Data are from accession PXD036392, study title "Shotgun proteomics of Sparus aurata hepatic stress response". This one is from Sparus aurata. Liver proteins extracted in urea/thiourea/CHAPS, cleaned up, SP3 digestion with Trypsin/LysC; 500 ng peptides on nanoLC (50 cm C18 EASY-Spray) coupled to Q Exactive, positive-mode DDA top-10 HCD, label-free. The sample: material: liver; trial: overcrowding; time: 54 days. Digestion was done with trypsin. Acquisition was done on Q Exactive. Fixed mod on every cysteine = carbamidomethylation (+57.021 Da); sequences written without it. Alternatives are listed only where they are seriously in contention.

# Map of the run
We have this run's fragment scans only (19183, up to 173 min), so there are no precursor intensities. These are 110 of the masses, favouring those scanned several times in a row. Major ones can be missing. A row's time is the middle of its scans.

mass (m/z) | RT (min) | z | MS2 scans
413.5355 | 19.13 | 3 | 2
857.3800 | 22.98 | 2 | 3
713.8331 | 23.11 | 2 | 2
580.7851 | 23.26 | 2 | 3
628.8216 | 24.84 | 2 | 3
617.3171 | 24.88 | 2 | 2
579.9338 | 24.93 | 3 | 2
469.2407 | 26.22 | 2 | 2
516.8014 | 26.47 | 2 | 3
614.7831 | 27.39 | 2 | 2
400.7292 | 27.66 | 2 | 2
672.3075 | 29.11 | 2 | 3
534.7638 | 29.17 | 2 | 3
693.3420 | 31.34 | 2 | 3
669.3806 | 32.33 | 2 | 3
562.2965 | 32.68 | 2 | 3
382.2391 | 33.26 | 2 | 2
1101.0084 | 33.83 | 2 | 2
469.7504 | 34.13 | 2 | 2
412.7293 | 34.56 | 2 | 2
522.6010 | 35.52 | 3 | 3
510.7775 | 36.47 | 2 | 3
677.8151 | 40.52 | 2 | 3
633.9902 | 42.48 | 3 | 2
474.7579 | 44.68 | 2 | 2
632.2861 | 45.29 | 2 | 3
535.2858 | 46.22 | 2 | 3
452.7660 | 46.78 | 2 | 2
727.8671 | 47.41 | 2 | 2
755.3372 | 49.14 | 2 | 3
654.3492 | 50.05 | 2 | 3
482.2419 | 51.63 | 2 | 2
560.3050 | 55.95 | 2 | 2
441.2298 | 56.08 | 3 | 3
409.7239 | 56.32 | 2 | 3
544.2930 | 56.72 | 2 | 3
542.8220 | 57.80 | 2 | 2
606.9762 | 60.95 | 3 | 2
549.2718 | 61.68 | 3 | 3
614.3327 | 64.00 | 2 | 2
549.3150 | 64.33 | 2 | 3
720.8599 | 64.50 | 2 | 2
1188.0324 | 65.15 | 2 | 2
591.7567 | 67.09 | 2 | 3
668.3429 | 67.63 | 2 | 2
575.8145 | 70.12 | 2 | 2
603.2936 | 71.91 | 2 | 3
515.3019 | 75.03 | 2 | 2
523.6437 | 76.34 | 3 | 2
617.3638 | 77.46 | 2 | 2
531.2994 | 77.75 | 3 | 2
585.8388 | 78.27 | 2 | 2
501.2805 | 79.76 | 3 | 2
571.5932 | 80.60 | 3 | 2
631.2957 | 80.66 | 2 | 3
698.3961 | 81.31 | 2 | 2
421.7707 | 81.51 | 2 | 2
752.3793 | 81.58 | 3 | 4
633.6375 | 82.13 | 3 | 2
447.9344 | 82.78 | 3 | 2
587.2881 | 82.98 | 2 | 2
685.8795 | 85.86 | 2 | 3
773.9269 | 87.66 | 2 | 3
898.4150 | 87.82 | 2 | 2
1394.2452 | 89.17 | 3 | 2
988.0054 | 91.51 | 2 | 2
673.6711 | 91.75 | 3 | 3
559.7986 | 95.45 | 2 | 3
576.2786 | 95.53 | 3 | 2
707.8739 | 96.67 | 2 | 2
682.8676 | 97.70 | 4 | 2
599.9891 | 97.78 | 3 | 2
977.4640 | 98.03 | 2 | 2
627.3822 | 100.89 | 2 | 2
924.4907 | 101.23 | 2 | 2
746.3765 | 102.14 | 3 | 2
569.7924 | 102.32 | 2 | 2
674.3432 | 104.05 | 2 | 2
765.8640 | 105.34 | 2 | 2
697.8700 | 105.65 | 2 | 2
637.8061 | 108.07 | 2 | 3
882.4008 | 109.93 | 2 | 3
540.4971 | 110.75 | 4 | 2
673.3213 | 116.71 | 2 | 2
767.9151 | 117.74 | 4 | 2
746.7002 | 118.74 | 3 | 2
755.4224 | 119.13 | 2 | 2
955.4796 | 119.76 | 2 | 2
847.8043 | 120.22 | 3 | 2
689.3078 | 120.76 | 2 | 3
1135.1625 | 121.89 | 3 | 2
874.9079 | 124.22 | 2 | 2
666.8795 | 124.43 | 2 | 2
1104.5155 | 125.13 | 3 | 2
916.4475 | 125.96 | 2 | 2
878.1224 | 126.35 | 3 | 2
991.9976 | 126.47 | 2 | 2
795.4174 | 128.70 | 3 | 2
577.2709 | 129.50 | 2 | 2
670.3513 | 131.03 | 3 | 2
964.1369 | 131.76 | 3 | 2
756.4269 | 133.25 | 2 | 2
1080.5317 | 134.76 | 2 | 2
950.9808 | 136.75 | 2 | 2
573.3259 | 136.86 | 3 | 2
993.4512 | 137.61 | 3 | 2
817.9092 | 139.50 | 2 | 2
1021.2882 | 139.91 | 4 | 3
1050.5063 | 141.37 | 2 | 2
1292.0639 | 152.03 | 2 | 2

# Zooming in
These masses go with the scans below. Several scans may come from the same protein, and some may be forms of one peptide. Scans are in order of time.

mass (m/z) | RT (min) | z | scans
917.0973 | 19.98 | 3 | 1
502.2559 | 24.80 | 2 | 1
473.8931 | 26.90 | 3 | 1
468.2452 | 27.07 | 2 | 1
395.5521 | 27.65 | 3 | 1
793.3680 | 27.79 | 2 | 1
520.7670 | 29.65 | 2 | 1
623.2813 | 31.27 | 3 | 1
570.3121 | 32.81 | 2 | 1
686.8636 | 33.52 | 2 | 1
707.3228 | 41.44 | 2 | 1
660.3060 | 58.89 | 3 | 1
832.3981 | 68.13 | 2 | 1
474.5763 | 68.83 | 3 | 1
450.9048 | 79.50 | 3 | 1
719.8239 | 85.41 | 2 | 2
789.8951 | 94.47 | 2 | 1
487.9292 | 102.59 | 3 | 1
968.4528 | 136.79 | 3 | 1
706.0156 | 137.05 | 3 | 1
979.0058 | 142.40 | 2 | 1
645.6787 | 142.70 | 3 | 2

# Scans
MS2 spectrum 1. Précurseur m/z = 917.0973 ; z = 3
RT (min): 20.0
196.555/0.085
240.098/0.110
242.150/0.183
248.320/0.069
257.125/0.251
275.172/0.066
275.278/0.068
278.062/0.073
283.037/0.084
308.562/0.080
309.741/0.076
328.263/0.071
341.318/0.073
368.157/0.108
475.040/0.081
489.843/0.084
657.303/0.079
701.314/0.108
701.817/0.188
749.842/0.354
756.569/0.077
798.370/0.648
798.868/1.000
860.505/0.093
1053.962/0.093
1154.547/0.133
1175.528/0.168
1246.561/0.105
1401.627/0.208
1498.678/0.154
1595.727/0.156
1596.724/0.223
Fragment assignments:
b2 242.150
QQ internal 257.125
y2 275.172
y13 2+ 701.314
y14 2+ 749.842
y15 2+ 798.370
y15 2+ 13C 798.868
y20-NH3 2+ 1053.962
b10 1154.547
y11 1175.528
y13 1401.627
y14 1498.678
y15 1595.727
y15 13C 1596.724
Candidate peptides:
  LQQQQQSQGQPPPEGGEGEREGEQK (fairly high)

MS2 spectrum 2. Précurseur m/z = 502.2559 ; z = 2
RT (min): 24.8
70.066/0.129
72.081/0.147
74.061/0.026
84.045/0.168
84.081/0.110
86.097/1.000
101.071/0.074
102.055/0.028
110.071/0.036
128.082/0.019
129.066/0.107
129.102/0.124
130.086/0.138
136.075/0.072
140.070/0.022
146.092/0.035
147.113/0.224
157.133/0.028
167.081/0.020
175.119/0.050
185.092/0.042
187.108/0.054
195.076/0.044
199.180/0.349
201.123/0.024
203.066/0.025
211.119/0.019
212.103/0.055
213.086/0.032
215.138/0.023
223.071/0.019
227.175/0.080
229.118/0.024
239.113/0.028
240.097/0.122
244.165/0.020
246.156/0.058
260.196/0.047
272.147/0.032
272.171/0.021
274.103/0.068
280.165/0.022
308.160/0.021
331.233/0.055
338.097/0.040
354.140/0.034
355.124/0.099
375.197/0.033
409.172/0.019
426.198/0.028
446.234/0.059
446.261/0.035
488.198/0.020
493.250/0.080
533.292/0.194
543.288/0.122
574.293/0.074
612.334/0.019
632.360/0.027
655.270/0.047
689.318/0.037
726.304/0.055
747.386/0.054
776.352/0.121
Fragment assignments:
imm. V 72.081
imm. Q-NH3 84.045
imm. K-NH3 84.081
imm. L/I 86.097
a1 101.071
y1-H2O 129.102
y1-NH3 130.086
y1 147.113
VS internal 187.108
SD internal 203.066
b2-H2O 239.113
b2-NH3 240.097
y2 260.196
SDA internal 274.103
y3 331.233
b3-H2O 354.140
b3-NH3 355.124
y4 446.261
prec-H2O 2+ 493.250
y5 533.292
y6 632.360
b6-H2O 655.270
b7-H2O 726.304
y7 747.386
Candidate peptides:
  QQDVSDAIK (high)
Probably mixed in: LLSDQAEAR, 2+, precursor 501.76. Ions: y1 175.119, b2 227.175, y2 246.156, y3 375.197, y4 446.234, y5 574.293, y6 689.318, y7 776.352

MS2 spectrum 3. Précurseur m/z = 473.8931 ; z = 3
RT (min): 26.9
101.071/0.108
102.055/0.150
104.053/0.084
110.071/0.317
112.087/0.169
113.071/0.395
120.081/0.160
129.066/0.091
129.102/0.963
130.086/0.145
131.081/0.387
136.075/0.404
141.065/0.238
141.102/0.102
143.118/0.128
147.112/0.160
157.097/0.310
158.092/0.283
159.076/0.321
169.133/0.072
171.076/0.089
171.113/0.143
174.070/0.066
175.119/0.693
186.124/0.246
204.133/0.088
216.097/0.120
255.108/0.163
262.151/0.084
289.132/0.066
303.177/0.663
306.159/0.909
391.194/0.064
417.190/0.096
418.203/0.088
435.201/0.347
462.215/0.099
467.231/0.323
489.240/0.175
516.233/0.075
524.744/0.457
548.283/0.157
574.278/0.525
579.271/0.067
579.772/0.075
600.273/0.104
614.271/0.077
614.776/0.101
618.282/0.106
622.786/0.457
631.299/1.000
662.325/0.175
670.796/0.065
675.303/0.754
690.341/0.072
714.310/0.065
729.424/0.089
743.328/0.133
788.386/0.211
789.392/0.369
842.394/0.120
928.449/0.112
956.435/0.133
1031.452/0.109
Fragment assignments:
imm. E 102.055
imm. M 104.053
imm. R-NH3 112.087
a2 131.081
b2-H2O 141.065
y1-NH3 158.092
b2 159.076
y1 175.119
TN internal 216.097
b3-H2O 255.108
y2-NH3 289.132
y2 306.159
y3-H2O 417.190
y3 435.201
y7 2+ 467.231
y8-NH3 2+ 516.233
y8 2+ 524.744
y4 548.283
y9 2+ 574.278
b11-H2O 2+ 614.271
b11-H2O 2+ 13C 614.776
y10-NH3 2+ 622.786
y10 2+ 631.299
y5 662.325
y8-NH3 1031.452
Candidate peptides:
  GTNVDRDNLEMR (high)

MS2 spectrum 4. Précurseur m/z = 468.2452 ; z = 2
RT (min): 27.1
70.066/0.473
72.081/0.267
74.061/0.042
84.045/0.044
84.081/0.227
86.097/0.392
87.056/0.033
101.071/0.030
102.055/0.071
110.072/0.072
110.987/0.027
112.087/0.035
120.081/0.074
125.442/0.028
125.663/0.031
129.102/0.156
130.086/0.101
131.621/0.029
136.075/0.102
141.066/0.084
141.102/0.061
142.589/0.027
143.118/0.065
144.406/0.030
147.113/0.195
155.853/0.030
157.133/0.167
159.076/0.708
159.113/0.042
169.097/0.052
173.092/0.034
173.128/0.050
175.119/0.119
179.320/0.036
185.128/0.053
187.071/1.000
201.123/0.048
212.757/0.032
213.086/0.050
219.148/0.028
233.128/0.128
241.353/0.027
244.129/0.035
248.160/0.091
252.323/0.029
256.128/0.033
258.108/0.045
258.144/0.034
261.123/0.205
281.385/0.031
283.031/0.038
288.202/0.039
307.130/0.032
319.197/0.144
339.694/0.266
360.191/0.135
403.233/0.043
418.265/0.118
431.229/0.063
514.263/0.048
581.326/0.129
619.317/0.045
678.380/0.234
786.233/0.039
Fragment assignments:
imm. P 70.066
imm. V 72.081
imm. T 74.061
imm. K-NH3 84.081
y1-H2O 129.102
y1-NH3 130.086
imm. Y 136.075
AP-CO internal 141.102
y1 147.113
a2 159.076
AP internal 169.097
AT internal 173.092
b2 187.071
y4-NH3 2+ 201.123
PY-CO internal 233.128
y2 248.160
b3 258.108
PY internal 261.123
y3 319.197
y6 2+ 339.694
PYV internal 360.191
y4 418.265
APYV internal 431.229
y5 581.326
y6 678.380
Candidate peptides:
  DAAPYVATK (high)

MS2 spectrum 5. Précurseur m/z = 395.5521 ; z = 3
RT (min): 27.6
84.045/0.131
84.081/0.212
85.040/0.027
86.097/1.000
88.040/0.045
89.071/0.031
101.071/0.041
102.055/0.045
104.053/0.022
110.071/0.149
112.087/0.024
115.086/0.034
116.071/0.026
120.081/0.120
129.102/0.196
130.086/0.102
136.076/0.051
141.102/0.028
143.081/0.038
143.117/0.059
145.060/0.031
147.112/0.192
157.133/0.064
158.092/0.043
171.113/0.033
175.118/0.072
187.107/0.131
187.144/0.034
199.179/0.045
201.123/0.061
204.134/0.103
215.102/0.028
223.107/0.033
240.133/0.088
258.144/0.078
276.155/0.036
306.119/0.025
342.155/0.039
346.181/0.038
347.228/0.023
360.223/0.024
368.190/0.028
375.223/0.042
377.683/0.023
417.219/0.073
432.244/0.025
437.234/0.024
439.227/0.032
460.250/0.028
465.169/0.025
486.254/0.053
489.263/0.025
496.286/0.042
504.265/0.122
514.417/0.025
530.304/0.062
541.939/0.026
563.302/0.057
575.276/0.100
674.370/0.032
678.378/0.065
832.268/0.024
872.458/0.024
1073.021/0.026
Fragment assignments:
imm. E-H2O 84.045
imm. K-NH3 84.081
imm. L/I 86.097
imm. Q 101.071
imm. E 102.055
imm. H 110.071
imm. F 120.081
y1-H2O 129.102
y1-NH3 130.086
y1 147.112
a2 157.133
y2-NH3 187.107
y2 204.134
GHF internal 342.155
y4 432.244
y6 678.378
y8 872.458
Candidate peptides:
  IAQGHFVVEGK (high)

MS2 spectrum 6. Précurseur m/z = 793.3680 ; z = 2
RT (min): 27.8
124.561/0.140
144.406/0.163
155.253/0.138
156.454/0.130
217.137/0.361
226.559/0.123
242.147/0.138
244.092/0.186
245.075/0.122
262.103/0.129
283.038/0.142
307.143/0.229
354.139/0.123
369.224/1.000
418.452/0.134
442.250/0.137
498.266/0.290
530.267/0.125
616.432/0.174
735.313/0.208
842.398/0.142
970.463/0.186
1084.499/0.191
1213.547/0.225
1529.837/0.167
Fragment assignments:
a2 217.137
LQ internal 242.147
EN internal 244.092
DE internal 245.075
y3 369.224
y4 498.266
y7 842.398
y8 970.463
y9 1084.499
y10 1213.547
Candidate peptides:
  MLQENQQTDEPPR (high)

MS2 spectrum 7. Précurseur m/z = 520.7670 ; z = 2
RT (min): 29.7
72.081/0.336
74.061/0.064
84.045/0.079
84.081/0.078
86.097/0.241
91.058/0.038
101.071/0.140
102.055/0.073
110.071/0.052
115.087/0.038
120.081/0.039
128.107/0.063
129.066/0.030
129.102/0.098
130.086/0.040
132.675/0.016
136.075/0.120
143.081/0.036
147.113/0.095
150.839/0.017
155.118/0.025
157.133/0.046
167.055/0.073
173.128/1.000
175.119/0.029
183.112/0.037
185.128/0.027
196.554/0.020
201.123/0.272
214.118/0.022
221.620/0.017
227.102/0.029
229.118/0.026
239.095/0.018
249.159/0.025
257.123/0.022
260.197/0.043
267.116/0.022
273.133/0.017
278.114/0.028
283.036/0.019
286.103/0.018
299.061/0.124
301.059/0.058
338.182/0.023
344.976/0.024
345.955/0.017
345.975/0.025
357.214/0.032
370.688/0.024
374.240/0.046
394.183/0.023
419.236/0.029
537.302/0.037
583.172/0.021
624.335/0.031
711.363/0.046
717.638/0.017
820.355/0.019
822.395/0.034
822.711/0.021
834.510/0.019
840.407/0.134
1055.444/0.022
Fragment assignments:
imm. V 72.081
a1 74.061
imm. E-H2O 84.045
imm. K-NH3 84.081
imm. L/I 86.097
imm. E 102.055
y1-H2O 129.102
y1-NH3 130.086
imm. Y 136.075
y1 147.113
a2 173.128
b2-H2O 183.112
b2 201.123
VE internal 229.118
y2 260.197
YN internal 278.114
y3-NH3 357.214
y3 374.240
y4 537.302
y5 624.335
y6 711.363
y7-H2O 822.395
y7 840.407
Candidate peptides:
  TVESSYNLK (high)

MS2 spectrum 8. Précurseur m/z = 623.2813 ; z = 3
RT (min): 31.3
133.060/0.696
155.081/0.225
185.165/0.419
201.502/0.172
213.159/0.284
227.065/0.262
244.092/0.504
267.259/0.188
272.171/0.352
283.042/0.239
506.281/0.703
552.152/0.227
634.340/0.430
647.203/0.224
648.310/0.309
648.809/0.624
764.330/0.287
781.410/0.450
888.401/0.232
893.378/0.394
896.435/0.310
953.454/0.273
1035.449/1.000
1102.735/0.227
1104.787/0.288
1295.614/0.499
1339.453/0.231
Fragment assignments:
PG internal 155.081
b2-NH3 227.065
b2 244.092
y2 272.171
y4 506.281
y6 634.340
y13 2+ 648.310
y7 781.410
y8 896.435
y9 953.454
y13 1295.614
Candidate peptides:
  DQGGSQPGTSGDFGAPHPR (fairly high)

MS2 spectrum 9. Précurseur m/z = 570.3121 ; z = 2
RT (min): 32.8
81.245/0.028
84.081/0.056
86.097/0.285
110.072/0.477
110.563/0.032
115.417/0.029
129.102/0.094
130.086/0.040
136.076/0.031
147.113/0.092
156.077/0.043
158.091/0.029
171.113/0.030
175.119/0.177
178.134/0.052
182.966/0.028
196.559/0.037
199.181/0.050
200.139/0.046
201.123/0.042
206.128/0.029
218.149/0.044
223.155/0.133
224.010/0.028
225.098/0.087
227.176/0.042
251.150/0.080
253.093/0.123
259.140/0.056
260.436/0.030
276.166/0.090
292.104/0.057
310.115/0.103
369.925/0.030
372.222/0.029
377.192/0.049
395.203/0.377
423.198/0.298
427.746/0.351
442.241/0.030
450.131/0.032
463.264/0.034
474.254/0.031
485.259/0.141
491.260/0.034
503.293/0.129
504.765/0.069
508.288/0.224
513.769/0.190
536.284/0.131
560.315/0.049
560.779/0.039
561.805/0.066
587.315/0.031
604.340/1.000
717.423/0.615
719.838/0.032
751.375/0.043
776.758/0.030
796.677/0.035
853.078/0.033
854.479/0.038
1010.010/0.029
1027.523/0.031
Fragment assignments:
imm. L/I 86.097
imm. H 110.072
y1-NH3 158.091
b2 171.113
y1 175.119
HI-CO internal 223.155
DH-CO internal 225.098
HI internal 251.150
DH internal 253.093
y2-NH3 259.140
y2 276.166
GDH internal 310.115
y3-NH3 372.222
a4 395.203
b4 423.198
y7 2+ 427.746
b9-H2O 2+ 474.254
y8 2+ 485.259
y4 503.293
y9-H2O 2+ 504.765
a5 508.288
y9 2+ 513.769
b5 536.284
y5-NH3 587.315
y5 604.340
y6 717.423
b7 751.375
y7 854.479
Candidate peptides:
  LGDHITNLTR (high)

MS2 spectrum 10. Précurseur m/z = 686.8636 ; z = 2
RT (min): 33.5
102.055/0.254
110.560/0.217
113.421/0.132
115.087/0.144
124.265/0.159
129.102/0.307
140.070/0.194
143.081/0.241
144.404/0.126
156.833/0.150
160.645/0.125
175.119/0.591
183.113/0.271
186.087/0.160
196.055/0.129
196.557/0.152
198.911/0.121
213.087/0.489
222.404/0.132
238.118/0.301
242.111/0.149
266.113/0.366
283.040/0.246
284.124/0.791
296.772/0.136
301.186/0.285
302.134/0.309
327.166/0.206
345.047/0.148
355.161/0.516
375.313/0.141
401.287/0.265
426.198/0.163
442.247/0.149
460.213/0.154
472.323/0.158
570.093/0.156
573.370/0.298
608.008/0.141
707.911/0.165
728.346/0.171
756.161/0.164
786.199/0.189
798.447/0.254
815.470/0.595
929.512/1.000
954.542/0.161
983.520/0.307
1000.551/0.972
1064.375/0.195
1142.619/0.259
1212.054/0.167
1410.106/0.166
Fragment assignments:
a1 102.055
AA-CO internal 115.087
AA internal 143.081
y1 175.119
AN internal 186.087
b2-H2O 213.087
b3-H2O 284.124
b3 302.134
b4-H2O 355.161
y3 401.287
b5-H2O 426.198
y4 472.323
y5 573.370
y7-NH3 798.447
y7 815.470
y8 929.512
y9-NH3 983.520
y9 1000.551
y11 1142.619
Candidate peptides:
  ETAAANQNTALIR (high)

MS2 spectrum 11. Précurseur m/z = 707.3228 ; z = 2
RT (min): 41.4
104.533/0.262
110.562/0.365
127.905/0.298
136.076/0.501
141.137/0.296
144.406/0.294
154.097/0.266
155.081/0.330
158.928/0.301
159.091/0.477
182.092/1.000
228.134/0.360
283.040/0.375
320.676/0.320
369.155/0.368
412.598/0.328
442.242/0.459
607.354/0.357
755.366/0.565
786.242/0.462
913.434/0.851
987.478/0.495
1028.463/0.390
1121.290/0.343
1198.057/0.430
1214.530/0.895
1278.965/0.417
Fragment assignments:
imm. Y 136.076
imm. W 159.091
b2-H2O 182.092
b3-NH3 369.155
y6 755.366
y8 913.434
y9 1028.463
y10 1214.530
Candidate peptides:
  QAWDGTYSQTTR (fairly high)

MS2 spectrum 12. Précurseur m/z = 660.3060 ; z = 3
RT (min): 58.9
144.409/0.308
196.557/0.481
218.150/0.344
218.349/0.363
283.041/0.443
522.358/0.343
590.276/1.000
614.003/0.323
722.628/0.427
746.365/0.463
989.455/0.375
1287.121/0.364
Fragment assignments:
y2 218.150
y6 590.276
y8 746.365
y11 989.455
Candidate peptides:
  KPFMLDEEGGEGVGGEEAK (low)

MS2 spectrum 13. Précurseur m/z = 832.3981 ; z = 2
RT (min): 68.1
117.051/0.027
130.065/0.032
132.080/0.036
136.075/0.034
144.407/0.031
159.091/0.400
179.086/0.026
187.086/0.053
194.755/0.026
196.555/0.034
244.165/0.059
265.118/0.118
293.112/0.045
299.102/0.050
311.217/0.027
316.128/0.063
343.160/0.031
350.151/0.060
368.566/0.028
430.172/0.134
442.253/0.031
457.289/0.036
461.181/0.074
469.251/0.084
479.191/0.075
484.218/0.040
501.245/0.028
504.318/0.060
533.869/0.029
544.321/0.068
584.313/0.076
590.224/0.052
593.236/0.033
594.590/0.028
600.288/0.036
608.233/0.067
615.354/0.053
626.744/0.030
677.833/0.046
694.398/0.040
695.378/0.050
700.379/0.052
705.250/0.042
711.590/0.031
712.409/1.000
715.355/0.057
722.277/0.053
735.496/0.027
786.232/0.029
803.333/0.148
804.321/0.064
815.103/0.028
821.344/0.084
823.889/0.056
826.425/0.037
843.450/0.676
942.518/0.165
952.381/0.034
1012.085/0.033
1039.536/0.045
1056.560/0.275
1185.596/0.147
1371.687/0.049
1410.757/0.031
Fragment assignments:
imm. Y 136.075
imm. W 159.091
y2 244.165
a2 265.118
b2 293.112
WE internal 316.128
ENV internal 343.160
YW internal 350.151
WEN internal 430.172
y4 457.289
b3-H2O 461.181
PASGR internal 469.251
b3 479.191
y5 544.321
b4-H2O 590.224
YWEN internal 593.236
b4 608.233
y6 615.354
y12-NH3 2+ 677.833
y7-H2O 694.398
y7-NH3 695.378
b5-NH3 705.250
y7 712.409
b5 722.277
b6-H2O 803.333
b6-NH3 804.321
b6 821.344
prec-NH3 2+ 823.889
y8-NH3 826.425
y8 843.450
y9 942.518
b7 952.381
y10-NH3 1039.536
y10 1056.560
y11 1185.596
y12 1371.687
Candidate peptides:
  EYWENVMPASGRPK (high)

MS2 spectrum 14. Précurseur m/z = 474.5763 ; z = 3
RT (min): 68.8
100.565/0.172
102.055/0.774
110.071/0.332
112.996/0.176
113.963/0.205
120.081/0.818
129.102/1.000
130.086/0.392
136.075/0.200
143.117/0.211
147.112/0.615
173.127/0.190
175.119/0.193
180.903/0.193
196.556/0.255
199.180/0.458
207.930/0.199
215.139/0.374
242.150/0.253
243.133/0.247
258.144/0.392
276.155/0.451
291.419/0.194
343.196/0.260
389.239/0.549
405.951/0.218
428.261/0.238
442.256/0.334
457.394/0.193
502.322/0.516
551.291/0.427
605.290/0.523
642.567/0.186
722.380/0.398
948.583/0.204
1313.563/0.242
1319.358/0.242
Fragment assignments:
imm. E 102.055
imm. F 120.081
y1-H2O 129.102
y1-NH3 130.086
y1 147.112
y2-H2O 258.144
y2 276.155
b3 343.196
y3 389.239
y4 502.322
b5 605.290
Candidate peptides:
  KVDFDEGELLEK (high)

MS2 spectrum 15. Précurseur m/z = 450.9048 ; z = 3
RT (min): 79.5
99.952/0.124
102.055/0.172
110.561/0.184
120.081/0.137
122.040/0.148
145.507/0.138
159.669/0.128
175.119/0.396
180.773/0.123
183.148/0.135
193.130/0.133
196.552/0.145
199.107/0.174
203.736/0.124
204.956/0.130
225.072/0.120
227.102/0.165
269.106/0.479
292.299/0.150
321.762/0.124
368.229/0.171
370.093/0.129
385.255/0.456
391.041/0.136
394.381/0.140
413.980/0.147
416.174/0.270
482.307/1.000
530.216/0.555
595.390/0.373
Fragment assignments:
imm. E 102.055
imm. F 120.081
y1 175.119
y3 2+ 193.130
PE-CO internal 199.107
PE internal 227.102
b2 269.106
y3-NH3 368.229
y3 385.255
b3 416.174
y4 482.307
b4 530.216
y5 595.390
Candidate peptides:
  MHFNPELPPLR (high)

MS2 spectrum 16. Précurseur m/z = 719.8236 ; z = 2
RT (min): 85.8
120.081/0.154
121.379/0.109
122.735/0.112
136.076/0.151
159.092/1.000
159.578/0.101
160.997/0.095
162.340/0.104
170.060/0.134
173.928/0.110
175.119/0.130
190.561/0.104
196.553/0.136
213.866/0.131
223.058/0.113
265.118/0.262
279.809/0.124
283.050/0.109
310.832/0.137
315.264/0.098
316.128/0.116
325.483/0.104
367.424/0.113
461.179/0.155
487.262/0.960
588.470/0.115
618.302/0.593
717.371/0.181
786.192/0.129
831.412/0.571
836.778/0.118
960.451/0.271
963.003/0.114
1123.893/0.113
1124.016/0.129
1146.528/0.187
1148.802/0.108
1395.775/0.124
Relative to scan 13, the neutral mass is about 225.15 Da lighter. Shifted by that mass: that scan's y7 to 487.262 (y5 here), y8 to 618.302 (y6 here), y9 to 717.371 (y7 here), y10 to 831.412 (y8 here), y11 to 960.451 (y9 here).
Fragment assignments:
imm. Y 136.076
imm. W 159.092
y1 175.119
a2 265.118
WE internal 316.128
b3-H2O 461.179
y5 487.262
y6 618.302
y7 717.371
y8 831.412
y9 960.451
y10 1146.528
Candidate peptides:
  EYWENVMPASGR (high)

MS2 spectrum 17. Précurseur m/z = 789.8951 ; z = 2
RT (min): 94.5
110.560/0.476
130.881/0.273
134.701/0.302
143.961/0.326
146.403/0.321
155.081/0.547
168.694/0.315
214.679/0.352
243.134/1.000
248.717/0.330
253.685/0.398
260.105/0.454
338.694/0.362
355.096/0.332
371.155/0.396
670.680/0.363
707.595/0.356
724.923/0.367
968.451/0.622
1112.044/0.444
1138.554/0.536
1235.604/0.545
Fragment assignments:
b2 243.134
y8 968.451
y10 1138.554
y11 1235.604
Candidate peptides:
  IETPGIMQFTNAEK (fairly high)

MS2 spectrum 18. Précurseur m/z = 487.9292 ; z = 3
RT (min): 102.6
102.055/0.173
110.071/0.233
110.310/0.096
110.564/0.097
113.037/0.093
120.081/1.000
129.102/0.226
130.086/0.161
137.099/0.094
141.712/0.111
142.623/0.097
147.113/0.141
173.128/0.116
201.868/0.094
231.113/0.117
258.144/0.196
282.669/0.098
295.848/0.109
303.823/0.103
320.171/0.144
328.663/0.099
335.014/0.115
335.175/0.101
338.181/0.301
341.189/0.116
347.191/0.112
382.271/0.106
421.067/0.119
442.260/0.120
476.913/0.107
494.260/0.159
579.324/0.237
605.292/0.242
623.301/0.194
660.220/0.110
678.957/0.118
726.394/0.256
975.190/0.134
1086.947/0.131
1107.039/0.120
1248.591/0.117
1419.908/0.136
Fragment assignments:
imm. E 102.055
imm. H 110.071
imm. F 120.081
y1-H2O 129.102
y1-NH3 130.086
y1 147.113
a2 173.128
y2-H2O 258.144
b3-H2O 320.171
b3 338.181
y3 347.191
y4 494.260
b5 579.324
y5-H2O 605.292
y5 623.301
b6 726.394
Candidate peptides:
  SIHLQFIEFAEK (high)

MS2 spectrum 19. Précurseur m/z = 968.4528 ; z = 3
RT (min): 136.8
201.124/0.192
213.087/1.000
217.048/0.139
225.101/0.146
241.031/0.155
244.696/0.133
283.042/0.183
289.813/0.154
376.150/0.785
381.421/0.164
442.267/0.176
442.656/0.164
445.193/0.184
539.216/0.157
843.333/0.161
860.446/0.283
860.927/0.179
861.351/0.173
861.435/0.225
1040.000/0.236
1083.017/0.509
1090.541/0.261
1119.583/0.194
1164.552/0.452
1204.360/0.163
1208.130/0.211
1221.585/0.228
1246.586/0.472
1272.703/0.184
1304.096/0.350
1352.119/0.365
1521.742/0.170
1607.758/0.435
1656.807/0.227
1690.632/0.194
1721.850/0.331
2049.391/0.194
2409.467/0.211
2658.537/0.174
Fragment assignments:
b2 201.124
PDY internal 376.150
SDEL internal 445.193
PDYY internal 539.216
y7 860.446
y15 2+ 860.927
y15 2+ 13C 861.435
y19 2+ 1083.017
y9 1090.541
y20 2+ 1164.552
y10 1221.585
y23 2+ 1352.119
y14 1607.758
Candidate peptides:
  SIPDYYSDELISEGLMTEAERDEIK (fairly high)

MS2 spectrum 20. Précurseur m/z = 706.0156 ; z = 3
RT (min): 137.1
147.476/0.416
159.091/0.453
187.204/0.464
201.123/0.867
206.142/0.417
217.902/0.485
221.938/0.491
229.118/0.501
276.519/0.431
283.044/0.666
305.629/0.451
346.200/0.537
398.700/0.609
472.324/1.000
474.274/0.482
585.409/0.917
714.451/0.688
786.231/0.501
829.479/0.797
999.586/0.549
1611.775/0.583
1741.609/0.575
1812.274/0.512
Fragment assignments:
imm. W 159.091
a2 201.123
b2 229.118
y4 472.324
y5 585.409
y6 714.451
y7 829.479
y9 999.586
Candidate peptides:
  DLWEGHDYTGLDEIAIIR (fairly high)

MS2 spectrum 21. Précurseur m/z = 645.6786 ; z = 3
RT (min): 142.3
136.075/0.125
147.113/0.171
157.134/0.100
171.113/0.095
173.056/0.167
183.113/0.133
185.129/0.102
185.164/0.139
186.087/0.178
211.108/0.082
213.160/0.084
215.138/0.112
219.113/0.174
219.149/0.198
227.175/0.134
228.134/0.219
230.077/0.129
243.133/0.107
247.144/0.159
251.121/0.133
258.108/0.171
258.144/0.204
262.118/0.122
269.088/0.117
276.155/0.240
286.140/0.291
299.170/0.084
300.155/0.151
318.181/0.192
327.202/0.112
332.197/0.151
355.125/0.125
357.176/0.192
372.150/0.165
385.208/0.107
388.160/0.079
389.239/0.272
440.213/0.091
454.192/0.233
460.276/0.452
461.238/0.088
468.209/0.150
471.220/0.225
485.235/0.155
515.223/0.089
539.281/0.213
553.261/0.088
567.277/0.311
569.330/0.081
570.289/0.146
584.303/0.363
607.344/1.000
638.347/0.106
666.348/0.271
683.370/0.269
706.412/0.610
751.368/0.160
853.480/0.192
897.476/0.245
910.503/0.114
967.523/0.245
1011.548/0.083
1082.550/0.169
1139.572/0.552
Fragment assignments:
y1 147.113
AL-CO internal 157.134
IG internal 171.113
GD internal 173.056
AL internal 185.129
VI-CO internal 185.164
NA internal 186.087
b2-NH3 211.108
VI internal 213.160
LE-CO internal 215.138
FA internal 219.113
FV-CO internal 219.149
b2 228.134
GDG internal 230.077
LE internal 243.133
FV internal 247.144
AGE internal 258.108
y2-H2O 258.144
GGF internal 262.118
y2 276.155
GEV internal 286.140
b3 299.170
VFA internal 318.181
FAL internal 332.197
AGEV internal 357.176
NAGE internal 372.150
GEVV internal 385.208
y3 389.239
y4 460.276
FALE internal 461.238
b5-NH3 468.209
b5 485.235
b6-NH3 567.277
y11 2+ 570.289
b6 584.303
y5 607.344
b7-NH3 666.348
b7 683.370
y6 706.412
b9 853.480
y8 910.503
y9 967.523
b12 1082.550
y11 1139.572
Candidate peptides:
  LNAGEVVIGDGGFVFALEK (high)

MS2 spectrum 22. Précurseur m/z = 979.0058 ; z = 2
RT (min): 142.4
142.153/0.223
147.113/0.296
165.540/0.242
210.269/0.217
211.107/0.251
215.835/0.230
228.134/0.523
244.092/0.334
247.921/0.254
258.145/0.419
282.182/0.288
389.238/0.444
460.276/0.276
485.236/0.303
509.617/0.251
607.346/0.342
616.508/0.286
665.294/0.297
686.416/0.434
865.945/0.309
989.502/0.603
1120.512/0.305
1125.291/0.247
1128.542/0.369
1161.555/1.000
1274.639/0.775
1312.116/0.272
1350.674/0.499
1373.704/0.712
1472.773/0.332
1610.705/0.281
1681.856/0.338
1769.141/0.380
Relative to scan 21, the neutral mass is about 21.98 Da heavier. Shared peaks include scan 21's b2, b5, y1, y3, y4 and y5. Shifted by that mass: scan 21's y11 to 1161.555.
Fragment assignments:
y1 147.113
b2-NH3 211.107
b2 228.134
y2-H2O 258.145
y3 389.238
y4 460.276
b5 485.236
y5 607.346
y11 1161.555
y12 1274.639
b14 1350.674
y13 1373.704
y14 1472.773
b17 1681.856
Candidate peptides:
  LNAGEVVIGDGGFVFALEK and a sodium ion in place of a proton (+21.982 Da), position not fixed by the fragments (fairly high)

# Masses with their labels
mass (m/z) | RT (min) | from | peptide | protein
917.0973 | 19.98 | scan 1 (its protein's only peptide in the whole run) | LQQQQQSQGQPPPEGGEGEREGEQK | TIMM50 (rests on one peptide)
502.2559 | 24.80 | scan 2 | QQDVSDAIK | aldh3a2b
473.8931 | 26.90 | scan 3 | GTNVDRDNLEMR | CASP6
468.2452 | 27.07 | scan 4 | DAAPYVATK | HSD17B14
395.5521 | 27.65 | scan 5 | IAQGHFVVEGK | GALM
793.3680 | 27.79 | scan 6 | MLQENQQTDEPPR | PDLIM1
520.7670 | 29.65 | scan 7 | TVESSYNLK | CASP6
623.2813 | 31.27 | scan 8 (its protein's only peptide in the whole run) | DQGGSQPGTSGDFGAPHPR | IGF2BP2 (rests on one peptide)
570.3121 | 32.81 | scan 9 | LGDHITNLTR | Ferritin (A0A671X9N9)
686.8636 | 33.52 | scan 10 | ETAAANQNTALIR | DHTKD1
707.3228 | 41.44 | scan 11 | QAWDGTYSQTTR | tapbp.1
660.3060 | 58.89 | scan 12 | KPFMLDEEGGEGVGGEEAK (uncertain) | EIF2S2, if the peptide is right
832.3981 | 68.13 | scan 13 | EYWENVMPASGRPK | BHMT
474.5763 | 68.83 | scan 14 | KVDFDEGELLEK | EIF2S2
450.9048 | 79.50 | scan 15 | MHFNPELPPLR | mao
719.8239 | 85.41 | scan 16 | EYWENVMPASGR | BHMT
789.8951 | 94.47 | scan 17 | IETPGIMQFTNAEK | OGDHL
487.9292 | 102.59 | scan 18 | SIHLQFIEFAEK | Cytochrome P450 2J6-like (A0A671W4Q3)
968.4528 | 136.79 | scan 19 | SIPDYYSDELISEGLMTEAERDEIK | DHTKD1
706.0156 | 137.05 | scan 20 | DLWEGHDYTGLDEIAIIR | Desmoglein 2 (A0A671Y448)
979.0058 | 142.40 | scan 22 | LNAGEVVIGDGGFVFALEK plus a sodium ion in place of a proton (+21.982 Da), site not determined | BHMT
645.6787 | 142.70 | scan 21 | LNAGEVVIGDGGFVFALEK | BHMT

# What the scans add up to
- Scans 3 and 7: 2 peptides of Caspase-6 (CASP6, A0A671WS89). These scans cover residues 72-83 and 263-271 of its 295 residues.
- Scans 10 and 19: 2 peptides of 2-oxoadipate dehydrogenase complex component E1 (DHTKD1, A0A671UUT2). These scans cover residues 462-486 and 826-838 of its 923 residues.
- Scans 13, 16, 21 and 22: 3 peptides of Betaine homocysteine methyltransferase (BHMT, Q1KMD2). These scans cover residues 12-30 and 343-356 of its 401 residues.